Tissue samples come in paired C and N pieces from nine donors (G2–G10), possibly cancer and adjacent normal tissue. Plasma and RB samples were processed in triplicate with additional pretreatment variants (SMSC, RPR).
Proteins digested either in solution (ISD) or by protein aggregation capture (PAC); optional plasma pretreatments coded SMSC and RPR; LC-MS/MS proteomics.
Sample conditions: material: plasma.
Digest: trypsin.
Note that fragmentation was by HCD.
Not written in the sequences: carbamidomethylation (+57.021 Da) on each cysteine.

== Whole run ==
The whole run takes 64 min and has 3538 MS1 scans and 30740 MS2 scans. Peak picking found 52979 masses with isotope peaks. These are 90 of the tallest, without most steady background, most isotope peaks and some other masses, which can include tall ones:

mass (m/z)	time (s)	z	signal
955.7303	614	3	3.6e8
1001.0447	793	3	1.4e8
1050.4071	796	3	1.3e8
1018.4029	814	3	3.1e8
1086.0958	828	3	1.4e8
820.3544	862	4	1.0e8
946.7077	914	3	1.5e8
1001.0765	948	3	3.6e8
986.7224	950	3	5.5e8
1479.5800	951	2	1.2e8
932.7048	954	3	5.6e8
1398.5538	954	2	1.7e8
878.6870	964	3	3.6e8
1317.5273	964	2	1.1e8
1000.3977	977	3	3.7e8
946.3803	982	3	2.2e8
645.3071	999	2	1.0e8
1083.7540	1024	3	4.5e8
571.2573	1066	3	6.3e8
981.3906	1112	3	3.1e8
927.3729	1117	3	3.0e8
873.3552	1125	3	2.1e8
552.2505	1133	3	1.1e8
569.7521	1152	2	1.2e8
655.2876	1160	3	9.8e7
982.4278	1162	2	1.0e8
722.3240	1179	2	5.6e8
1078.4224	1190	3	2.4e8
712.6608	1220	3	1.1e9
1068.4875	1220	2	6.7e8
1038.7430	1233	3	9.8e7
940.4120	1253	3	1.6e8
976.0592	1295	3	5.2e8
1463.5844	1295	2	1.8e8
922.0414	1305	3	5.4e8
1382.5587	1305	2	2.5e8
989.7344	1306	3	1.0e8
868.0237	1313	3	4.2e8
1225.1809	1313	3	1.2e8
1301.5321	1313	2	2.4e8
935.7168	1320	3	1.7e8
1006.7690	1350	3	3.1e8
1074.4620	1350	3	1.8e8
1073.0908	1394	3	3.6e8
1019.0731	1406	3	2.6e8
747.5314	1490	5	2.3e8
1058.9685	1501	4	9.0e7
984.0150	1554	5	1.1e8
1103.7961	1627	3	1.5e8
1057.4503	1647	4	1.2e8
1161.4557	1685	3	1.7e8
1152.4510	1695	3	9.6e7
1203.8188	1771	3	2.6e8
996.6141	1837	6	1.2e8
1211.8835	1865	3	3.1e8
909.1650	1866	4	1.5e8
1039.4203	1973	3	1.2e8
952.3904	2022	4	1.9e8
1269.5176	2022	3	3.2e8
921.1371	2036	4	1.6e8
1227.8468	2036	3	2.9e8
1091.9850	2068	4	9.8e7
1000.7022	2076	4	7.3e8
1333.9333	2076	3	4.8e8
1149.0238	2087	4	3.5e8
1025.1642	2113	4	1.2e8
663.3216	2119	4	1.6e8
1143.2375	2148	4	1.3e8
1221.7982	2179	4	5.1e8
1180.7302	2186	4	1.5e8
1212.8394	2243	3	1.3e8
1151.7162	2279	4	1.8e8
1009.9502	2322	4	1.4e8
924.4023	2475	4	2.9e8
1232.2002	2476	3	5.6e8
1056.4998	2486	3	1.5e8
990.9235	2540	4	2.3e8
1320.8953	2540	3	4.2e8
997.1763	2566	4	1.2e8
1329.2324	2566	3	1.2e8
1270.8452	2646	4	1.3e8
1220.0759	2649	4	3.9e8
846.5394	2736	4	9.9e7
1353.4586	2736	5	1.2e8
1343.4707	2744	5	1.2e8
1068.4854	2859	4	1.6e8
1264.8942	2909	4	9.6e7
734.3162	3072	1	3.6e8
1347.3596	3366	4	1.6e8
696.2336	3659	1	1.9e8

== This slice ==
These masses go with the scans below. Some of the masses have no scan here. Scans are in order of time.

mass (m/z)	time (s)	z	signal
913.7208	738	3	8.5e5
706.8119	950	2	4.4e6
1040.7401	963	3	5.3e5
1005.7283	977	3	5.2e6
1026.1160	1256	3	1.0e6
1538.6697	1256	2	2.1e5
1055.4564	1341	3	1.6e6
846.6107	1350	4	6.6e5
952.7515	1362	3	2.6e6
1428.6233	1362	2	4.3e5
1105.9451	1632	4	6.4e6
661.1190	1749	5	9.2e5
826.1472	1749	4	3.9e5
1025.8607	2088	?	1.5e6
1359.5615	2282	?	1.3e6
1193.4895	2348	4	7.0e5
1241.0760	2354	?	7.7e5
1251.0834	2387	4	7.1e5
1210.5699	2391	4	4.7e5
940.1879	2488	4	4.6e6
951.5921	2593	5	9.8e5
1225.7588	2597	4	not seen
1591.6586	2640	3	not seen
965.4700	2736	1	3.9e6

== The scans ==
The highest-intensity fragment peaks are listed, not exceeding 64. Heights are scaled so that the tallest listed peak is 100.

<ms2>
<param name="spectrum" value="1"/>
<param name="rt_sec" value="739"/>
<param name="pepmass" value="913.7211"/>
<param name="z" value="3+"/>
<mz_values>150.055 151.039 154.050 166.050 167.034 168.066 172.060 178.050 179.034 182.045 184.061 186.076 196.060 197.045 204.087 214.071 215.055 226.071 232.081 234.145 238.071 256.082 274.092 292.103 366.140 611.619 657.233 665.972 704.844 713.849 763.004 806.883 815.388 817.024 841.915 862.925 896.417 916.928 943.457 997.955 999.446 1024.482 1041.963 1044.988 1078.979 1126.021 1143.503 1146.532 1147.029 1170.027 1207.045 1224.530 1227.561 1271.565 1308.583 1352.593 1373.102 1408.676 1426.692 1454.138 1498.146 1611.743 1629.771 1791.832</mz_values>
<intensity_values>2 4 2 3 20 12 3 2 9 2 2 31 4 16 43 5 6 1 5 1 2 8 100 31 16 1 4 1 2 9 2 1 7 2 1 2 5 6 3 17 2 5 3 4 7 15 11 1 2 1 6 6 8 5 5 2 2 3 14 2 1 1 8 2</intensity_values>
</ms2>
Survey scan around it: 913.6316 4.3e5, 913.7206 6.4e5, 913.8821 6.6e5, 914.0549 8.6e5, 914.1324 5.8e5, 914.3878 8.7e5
Possible identities: no peptide assigned

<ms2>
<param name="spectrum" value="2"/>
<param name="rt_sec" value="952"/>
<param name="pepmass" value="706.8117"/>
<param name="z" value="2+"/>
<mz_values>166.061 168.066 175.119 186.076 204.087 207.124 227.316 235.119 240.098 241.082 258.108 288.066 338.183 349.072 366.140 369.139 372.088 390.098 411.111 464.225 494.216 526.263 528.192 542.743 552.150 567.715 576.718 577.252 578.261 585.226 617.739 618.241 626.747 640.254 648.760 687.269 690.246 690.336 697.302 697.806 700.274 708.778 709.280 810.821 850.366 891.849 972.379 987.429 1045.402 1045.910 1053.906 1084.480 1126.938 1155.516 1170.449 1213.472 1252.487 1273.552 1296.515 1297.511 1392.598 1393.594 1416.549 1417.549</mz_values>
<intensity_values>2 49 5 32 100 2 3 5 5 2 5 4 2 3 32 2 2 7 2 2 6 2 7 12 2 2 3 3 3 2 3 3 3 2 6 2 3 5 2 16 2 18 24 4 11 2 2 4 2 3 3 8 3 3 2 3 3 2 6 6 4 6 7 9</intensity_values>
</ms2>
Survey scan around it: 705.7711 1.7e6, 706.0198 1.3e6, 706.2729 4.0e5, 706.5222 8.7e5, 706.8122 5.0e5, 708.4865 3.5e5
Possible identities:
1. EQAPHCICANGR - 99%
Fragment matches: y1 (175.119), y5 (577.252), y6 (690.336), y7 (850.366), y8 (987.429), y8^2 (494.216), y9 (1084.480), y9^2 (542.743), y10 (1155.516), y10^2 (578.261), b2 (258.108), b2-H2O (240.098), b2-NH3 (241.082), p-H2O^2 (697.806)

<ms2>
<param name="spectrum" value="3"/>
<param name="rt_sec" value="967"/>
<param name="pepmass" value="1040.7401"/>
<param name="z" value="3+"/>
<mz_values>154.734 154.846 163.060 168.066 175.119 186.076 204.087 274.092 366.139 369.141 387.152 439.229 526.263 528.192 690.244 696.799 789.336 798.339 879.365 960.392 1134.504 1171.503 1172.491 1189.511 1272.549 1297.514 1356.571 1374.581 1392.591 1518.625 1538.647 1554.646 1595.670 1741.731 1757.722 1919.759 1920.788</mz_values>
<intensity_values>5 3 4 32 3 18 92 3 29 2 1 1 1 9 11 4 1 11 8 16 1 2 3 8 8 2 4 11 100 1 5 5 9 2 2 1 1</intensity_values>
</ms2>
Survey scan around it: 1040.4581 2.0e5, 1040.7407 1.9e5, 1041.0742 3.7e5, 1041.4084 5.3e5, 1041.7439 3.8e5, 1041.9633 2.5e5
Possible identities:
1. EEQYN[+1930.6923]STYR - 90%
Fragment matches: y1 (175.119), y3 (439.229), y4 (526.263), b3 (387.152), b3-H2O (369.141), ox HexNAc-2H2O (168.066), ox HexNAc-H2O (186.076), ox HexNAc (204.087), ox HexHexNAc (366.139), ox Hex2HexNAc (528.192), Y1^2 (696.799), Y2^2 (798.339), Y3^2 (879.365), Y4^2 (960.392), Y0 (1189.511), Y1 (1392.591), Y1+Fuc (1538.647), Y2 (1595.670), Y2+Fuc (1741.731), Y3 (1757.722), Y4 (1919.759)

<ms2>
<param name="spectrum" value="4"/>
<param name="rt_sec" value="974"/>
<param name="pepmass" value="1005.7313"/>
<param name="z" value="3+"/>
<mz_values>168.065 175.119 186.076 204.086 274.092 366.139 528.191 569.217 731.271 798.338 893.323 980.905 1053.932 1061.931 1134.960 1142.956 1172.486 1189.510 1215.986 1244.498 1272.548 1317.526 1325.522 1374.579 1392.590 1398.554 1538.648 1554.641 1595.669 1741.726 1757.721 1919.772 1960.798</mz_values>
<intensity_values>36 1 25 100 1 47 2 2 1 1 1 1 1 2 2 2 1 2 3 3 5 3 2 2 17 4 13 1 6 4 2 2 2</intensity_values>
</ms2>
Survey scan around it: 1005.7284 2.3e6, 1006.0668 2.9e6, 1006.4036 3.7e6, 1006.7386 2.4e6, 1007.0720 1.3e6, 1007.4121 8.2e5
Possible identities: no peptide assigned

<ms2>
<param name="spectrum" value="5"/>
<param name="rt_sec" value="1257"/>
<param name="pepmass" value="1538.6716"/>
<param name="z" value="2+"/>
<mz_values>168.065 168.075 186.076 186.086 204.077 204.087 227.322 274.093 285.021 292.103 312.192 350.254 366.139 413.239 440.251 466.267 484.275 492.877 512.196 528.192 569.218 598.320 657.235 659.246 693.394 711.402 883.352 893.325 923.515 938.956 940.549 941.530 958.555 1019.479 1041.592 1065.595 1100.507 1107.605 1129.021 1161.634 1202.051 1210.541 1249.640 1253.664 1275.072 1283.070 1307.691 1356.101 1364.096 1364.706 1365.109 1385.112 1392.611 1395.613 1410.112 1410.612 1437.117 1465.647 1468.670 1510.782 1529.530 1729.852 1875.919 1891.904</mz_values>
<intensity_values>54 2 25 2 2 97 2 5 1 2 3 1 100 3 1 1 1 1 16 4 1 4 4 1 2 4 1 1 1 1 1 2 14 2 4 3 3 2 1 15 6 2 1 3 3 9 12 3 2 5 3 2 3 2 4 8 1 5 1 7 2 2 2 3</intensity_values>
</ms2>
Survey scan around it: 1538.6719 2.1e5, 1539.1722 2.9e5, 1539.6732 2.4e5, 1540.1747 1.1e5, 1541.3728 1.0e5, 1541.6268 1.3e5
Possible identities:
1. TPLTANITK carrying about 2118 Da of N-glycan of unsettled composition - 90%
Fragment matches: b3 (312.192), b4 (413.239), b5 (484.275), b6 (598.320), b7 (711.402), b5-H2O (466.267), b7-H2O (693.394), ox HexNAc-2H2O (168.065), ox HexNAc-H2O (186.076), ox HexNAc (204.087), ox HexHexNAc (366.139), ox HexHexNAcFuc (512.196), ox Hex2HexNAc (528.192), Y0 (958.555), Y1 (1161.634), Y1+Fuc (1307.691), Y2 (1364.706), Y2+Fuc (1510.782), internal AN (186.086)

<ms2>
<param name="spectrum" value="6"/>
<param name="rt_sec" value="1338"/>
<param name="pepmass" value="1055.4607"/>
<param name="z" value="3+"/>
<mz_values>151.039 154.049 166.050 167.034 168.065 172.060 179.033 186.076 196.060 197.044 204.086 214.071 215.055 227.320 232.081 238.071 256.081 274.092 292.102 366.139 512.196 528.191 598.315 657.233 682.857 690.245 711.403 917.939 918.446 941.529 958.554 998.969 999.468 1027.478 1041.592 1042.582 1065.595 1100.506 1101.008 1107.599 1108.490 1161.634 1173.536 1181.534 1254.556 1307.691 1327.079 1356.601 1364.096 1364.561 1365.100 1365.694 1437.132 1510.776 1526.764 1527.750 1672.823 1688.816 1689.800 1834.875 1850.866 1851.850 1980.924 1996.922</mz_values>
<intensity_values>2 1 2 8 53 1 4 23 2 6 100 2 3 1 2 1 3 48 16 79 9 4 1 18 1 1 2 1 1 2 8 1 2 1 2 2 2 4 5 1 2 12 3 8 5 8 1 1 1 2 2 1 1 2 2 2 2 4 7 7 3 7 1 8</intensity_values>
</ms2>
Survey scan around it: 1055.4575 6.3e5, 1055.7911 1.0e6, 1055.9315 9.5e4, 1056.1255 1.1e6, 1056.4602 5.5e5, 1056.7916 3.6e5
Possible identities:
1. TPLTANITK carrying about 2206 Da of N-glycan of unsettled composition - 90%
Fragment matches: b6 (598.315), b7 (711.403), ox HexNAc-2H2O (168.065), ox HexNAc-H2O (186.076), ox HexNAc (204.086), ox NeuAc-H2O (274.092), ox NeuAc (292.102), ox HexHexNAc (366.139), ox HexHexNAcFuc (512.196), ox Hex2HexNAc (528.191), ox HexHexNAcNeuAc (657.233), Y2^2 (682.857), Y0 (958.554), Y1 (1161.634), Y1+Fuc (1307.691), Y2+Fuc (1510.776), Y3 (1526.764), Y4 (1688.816), Y5 (1850.866)

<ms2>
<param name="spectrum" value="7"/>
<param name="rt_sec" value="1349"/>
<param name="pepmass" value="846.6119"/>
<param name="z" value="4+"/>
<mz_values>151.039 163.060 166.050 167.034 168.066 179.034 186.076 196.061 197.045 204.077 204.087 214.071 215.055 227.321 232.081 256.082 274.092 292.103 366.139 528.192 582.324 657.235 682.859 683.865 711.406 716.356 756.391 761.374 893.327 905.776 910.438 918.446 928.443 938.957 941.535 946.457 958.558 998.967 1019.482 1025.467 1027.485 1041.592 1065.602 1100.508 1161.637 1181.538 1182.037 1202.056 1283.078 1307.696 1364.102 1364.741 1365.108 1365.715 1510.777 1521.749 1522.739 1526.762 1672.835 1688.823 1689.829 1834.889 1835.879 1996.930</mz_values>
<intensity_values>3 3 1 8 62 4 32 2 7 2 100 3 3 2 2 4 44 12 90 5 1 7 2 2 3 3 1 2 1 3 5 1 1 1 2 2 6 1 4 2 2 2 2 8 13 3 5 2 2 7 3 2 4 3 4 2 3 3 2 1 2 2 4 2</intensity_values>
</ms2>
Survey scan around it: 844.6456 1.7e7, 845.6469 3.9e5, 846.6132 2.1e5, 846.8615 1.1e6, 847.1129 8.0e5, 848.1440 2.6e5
Possible identities: unassigned

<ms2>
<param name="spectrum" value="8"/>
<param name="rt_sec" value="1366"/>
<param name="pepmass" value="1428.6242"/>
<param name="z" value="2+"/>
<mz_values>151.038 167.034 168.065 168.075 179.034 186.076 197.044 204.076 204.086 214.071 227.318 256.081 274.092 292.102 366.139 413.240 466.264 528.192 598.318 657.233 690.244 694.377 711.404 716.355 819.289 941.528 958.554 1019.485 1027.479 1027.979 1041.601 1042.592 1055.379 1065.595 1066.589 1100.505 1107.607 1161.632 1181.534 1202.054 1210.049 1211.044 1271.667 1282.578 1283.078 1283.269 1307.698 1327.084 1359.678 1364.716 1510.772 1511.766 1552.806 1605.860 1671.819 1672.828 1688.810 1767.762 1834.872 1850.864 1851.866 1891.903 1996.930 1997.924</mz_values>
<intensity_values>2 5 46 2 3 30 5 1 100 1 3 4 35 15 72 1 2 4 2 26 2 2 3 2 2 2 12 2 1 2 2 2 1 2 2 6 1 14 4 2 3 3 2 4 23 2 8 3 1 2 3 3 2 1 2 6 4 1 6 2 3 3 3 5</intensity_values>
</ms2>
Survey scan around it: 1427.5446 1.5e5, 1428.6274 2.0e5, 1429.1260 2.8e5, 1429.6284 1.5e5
Possible identities:
1. TPLTAN[+1897.6821]ITK - 90%
Fragment matches: b4 (413.240), b6 (598.318), b7 (711.404), b5-H2O (466.264), b7-NH3 (694.377), ox HexNAc-2H2O (168.065), ox HexNAc-H2O (186.076), ox HexNAc (204.086), ox NeuAc-H2O (274.092), ox NeuAc (292.102), ox HexHexNAc (366.139), ox Hex2HexNAc (528.192), ox HexHexNAcNeuAc (657.233), Y0 (958.554), Y1 (1161.632), Y1+Fuc (1307.698), Y2 (1364.716), Y2+Fuc (1510.772), Y4 (1688.810), Y5 (1850.864), Y2+Fuc iso1 (1511.766), Y5 iso1 (1851.866)

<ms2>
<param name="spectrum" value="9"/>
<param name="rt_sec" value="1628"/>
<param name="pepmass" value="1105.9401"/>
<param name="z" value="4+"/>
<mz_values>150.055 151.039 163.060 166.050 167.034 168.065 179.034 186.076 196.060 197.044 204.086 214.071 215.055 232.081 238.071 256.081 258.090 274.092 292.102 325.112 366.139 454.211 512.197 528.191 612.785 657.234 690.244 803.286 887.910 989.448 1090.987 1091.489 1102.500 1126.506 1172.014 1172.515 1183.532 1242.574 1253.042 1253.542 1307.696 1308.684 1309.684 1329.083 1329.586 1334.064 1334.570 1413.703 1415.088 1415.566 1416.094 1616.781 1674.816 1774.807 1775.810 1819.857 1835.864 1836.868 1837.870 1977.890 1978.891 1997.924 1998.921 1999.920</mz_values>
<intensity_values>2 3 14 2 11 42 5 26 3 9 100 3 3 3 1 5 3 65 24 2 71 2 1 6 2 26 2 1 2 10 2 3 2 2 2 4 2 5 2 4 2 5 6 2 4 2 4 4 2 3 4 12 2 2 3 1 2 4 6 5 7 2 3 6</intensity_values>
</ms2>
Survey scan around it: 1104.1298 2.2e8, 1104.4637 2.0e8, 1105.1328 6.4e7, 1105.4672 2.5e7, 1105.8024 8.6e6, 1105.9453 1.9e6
Possible identities: no reliable match

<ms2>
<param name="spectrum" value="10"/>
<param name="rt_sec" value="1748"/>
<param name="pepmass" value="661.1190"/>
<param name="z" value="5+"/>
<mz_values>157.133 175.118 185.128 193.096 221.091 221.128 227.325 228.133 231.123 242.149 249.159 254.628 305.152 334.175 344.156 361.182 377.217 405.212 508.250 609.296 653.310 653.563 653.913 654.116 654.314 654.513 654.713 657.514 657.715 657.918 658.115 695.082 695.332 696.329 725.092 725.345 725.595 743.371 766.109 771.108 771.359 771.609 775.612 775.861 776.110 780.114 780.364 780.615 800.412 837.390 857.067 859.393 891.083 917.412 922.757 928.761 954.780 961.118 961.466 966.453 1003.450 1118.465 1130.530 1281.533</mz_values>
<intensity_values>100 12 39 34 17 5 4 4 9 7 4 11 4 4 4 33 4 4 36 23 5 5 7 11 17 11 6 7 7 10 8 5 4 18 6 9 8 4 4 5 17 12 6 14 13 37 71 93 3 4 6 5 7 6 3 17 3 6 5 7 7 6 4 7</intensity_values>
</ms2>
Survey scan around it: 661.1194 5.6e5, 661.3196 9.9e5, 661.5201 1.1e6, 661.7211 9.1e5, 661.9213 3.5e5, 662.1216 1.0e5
Possible identities:
1. AIGYLNTGYQRQLNYKHYDGSYSTFGER - 99%
Fragment matches: y1 (175.118), y3 (361.182), y4 (508.250), y4^2 (254.628), y5 (609.296), y5^2 (305.152), y6 (696.329), y7 (859.393), y9 (1003.450), y10 (1118.465), y11 (1281.533), y21^3 (857.067), y23^3 (928.761), y24^3 (966.453), b2 (185.128), b3 (242.149), b4 (405.212), y3-NH3 (344.156), a2 (157.133), a4 (377.217), p-H2O^5 (657.514), p-NH3^5 (657.715), internal GY-CO (193.096), internal GY (221.091), internal LN (228.133), internal IGY (334.175), p-NH3^5 iso1 (657.918), p-NH3^5 iso2 (658.115)

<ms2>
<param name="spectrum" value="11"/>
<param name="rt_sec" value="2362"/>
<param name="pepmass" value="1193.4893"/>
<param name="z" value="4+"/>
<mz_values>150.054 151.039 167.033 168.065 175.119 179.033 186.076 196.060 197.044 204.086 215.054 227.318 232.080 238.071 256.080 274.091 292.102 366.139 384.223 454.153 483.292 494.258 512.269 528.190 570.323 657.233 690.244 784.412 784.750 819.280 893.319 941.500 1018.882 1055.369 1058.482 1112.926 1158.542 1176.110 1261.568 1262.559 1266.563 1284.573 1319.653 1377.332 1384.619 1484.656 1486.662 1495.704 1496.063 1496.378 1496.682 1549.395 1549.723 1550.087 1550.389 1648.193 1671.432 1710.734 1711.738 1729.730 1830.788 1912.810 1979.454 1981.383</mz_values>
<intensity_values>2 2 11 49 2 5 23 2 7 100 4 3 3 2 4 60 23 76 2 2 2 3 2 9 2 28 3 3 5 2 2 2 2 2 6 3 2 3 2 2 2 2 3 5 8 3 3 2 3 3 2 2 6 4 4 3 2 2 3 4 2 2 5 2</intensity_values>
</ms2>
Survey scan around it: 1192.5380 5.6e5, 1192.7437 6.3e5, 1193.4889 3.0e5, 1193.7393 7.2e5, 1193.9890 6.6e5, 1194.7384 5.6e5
Possible identities: unassigned

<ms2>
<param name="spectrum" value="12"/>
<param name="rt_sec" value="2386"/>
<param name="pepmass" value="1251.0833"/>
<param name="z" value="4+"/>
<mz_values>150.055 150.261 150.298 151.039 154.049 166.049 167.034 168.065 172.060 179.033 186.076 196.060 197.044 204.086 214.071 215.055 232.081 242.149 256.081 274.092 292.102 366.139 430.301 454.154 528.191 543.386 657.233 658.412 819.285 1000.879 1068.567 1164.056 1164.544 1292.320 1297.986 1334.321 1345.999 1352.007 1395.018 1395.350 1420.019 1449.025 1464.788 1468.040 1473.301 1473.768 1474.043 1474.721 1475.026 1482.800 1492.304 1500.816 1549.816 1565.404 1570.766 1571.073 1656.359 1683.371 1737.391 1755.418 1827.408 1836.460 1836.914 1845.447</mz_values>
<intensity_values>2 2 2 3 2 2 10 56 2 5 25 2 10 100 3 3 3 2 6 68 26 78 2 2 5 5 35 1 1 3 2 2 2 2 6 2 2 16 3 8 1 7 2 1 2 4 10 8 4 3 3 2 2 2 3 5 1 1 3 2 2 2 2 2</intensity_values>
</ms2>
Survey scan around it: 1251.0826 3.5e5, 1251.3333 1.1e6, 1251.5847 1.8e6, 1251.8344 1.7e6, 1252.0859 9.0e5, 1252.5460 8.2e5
Possible identities: unknown

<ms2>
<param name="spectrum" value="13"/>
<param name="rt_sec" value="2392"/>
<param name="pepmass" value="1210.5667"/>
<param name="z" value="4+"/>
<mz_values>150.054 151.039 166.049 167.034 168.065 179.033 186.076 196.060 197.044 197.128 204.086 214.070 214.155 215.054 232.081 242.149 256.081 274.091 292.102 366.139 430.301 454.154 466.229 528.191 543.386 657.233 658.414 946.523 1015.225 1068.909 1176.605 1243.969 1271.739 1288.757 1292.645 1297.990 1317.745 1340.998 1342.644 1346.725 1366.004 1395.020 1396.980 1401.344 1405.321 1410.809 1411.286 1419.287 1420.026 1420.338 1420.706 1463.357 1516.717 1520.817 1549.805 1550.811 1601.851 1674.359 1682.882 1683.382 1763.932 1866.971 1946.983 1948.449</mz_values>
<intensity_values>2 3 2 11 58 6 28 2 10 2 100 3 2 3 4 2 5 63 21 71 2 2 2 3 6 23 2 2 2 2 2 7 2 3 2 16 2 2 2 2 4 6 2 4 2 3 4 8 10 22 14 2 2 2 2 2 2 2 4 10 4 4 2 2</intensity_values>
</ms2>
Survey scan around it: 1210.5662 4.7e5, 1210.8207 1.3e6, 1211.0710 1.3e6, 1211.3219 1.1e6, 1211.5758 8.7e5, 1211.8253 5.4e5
Possible identities:
1. QLVEIEKVVLHPN[+2204.7724]YSQVDIGLIK - 90%
Fragment matches: y4 (430.301), y5 (543.386), y6 (658.414), y12 (1346.725), b2 (242.149), b11 (1288.757), b11-NH3 (1271.739), a2 (214.155), ox HexNAc-2H2O (168.065), ox HexNAc-H2O (186.076), ox HexNAc (204.086), ox NeuAc-H2O (274.091), ox NeuAc (292.102), ox HexHexNAc (366.139), ox Hex2HexNAc (528.191), ox HexHexNAcNeuAc (657.233), Y1^3 (946.523), Y0^2 (1317.745), Y1^2 (1419.287), Y2^2 (1520.817), Y3^2 (1601.851), Y4^2 (1682.882), Y4^2 iso1 (1683.382)

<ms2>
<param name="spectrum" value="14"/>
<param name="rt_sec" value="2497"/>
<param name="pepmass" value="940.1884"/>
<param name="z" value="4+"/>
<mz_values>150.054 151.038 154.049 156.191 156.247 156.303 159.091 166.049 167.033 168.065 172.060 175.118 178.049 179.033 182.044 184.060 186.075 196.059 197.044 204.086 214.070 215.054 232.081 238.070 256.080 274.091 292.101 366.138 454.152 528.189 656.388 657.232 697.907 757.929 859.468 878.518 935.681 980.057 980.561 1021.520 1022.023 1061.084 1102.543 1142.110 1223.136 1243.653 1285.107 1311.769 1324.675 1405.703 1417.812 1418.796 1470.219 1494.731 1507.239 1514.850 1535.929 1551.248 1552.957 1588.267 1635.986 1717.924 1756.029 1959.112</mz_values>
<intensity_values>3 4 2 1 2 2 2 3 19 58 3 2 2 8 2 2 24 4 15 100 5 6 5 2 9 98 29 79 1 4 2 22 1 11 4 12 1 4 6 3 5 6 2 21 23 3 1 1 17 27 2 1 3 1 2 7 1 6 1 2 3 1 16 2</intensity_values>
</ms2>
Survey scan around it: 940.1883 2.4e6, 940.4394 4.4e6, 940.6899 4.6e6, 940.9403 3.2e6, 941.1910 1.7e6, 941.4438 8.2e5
Possible identities: no confident match

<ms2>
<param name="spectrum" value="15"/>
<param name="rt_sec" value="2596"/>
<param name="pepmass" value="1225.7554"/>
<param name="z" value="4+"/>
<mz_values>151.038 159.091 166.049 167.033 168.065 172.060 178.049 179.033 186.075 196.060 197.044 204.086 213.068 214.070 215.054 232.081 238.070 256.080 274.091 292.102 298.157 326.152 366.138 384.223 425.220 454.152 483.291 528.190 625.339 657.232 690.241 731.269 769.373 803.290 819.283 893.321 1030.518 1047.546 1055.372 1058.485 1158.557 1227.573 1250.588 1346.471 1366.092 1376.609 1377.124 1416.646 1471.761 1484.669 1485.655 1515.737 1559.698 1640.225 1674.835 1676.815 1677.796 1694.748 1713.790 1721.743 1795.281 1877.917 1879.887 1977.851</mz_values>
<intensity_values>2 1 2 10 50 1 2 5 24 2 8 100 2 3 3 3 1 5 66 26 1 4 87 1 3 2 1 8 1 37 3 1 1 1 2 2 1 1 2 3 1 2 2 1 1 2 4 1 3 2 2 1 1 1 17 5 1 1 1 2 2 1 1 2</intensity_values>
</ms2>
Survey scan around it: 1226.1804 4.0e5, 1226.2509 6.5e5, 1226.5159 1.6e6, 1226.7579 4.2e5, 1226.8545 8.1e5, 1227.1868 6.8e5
Possible identities: not identified

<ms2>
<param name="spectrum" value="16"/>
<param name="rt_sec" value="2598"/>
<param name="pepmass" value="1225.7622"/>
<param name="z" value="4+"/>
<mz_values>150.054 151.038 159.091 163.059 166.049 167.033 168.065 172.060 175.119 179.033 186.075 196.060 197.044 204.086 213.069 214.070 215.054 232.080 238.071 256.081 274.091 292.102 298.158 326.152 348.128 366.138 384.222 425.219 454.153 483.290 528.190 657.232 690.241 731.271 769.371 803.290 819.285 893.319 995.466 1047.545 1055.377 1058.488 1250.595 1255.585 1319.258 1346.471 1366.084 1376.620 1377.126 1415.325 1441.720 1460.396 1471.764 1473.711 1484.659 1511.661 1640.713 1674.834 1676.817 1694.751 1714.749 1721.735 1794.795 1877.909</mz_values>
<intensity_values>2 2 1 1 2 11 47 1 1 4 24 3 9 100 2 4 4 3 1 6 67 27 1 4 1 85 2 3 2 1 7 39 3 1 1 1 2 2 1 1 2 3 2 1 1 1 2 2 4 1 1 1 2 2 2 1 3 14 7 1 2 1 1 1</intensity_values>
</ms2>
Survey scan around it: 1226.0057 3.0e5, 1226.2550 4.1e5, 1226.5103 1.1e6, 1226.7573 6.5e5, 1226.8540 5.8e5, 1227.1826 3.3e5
Possible identities: unassigned

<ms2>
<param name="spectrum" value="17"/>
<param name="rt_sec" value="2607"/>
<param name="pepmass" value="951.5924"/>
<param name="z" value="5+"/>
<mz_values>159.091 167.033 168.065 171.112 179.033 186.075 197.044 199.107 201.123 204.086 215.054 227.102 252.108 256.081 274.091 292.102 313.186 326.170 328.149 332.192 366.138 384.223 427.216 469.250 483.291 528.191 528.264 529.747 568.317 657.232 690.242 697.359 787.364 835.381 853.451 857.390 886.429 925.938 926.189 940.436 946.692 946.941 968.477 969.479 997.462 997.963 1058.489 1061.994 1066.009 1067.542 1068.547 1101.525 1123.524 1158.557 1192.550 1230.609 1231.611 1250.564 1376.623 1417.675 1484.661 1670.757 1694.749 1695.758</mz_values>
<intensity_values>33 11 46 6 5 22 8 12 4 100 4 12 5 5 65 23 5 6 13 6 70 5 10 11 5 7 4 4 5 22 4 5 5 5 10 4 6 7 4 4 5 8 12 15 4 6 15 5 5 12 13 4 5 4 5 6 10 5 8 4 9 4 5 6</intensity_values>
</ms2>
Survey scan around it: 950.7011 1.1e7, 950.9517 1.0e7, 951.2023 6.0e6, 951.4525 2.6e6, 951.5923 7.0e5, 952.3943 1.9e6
Possible identities: unassigned

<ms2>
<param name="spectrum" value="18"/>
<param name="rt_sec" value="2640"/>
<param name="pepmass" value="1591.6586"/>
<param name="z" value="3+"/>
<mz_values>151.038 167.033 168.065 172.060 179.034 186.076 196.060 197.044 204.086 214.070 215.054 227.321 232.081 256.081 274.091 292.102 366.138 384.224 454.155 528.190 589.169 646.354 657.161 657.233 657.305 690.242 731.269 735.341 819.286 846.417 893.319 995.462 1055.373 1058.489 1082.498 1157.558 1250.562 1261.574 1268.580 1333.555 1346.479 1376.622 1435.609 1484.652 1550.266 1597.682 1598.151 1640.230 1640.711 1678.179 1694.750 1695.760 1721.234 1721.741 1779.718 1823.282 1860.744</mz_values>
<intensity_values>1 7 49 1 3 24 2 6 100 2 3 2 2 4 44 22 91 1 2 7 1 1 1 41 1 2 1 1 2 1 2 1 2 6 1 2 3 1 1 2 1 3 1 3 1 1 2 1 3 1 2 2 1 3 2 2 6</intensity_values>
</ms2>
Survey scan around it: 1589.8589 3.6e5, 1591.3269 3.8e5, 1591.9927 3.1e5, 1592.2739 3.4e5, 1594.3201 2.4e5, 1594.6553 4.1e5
Possible identities:
1. ALQAVYSMMSWPDDVPPEGWNR, glycosylated (about 2223 Da of glycan, composition uncertain), taking the precursor as the M+1 isotope peak - 90%
Fragment matches: b4 (384.224), b6 (646.354), b9 (995.462), b10 (1082.498), b11 (1268.580), b15 (1694.750), b8-H2O (846.417), b11-H2O (1250.562), ox HexNAc-2H2O (168.065), ox HexNAc-H2O (186.076), ox HexNAc (204.086), ox HexHexNAc (366.138), ox Hex2HexNAc (528.190), Y1^2 (1376.622), Y5^2 (1721.234), b15 iso1 (1695.760), Y5^2 iso1 (1721.741)

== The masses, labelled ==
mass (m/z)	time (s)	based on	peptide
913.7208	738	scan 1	unknown
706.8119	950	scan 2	EQAPHCICANGR
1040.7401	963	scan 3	EEQYN[+1930.6923]STYR
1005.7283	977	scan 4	unknown
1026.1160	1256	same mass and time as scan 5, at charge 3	TPLTANITK with an N-glycan of about 2118 Da, composition not settled
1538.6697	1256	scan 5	TPLTANITK plus an N-glycan near 2118 Da; its composition is open
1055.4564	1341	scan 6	TPLTANITK, glycosylated (about 2206 Da of glycan, composition uncertain)
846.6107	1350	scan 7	unknown
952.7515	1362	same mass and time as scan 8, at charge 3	TPLTAN[+1897.6821]ITK
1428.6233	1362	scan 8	TPLTAN[+1897.6821]ITK
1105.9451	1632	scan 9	unknown
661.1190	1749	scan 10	AIGYLNTGYQRQLNYKHYDGSYSTFGER
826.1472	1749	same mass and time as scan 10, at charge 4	AIGYLNTGYQRQLNYKHYDGSYSTFGER
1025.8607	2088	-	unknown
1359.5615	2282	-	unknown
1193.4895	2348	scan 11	unknown
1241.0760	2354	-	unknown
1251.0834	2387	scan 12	unknown
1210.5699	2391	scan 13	QLVEIEKVVLHPN[+2204.7724]YSQVDIGLIK
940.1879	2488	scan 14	unknown
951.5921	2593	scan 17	unknown
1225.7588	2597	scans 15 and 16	unknown
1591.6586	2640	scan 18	ALQAVYSMMSWPDDVPPEGWNR, glycosylated (about 2223 Da of glycan, composition uncertain), taking the precursor as the M+1 isotope peak
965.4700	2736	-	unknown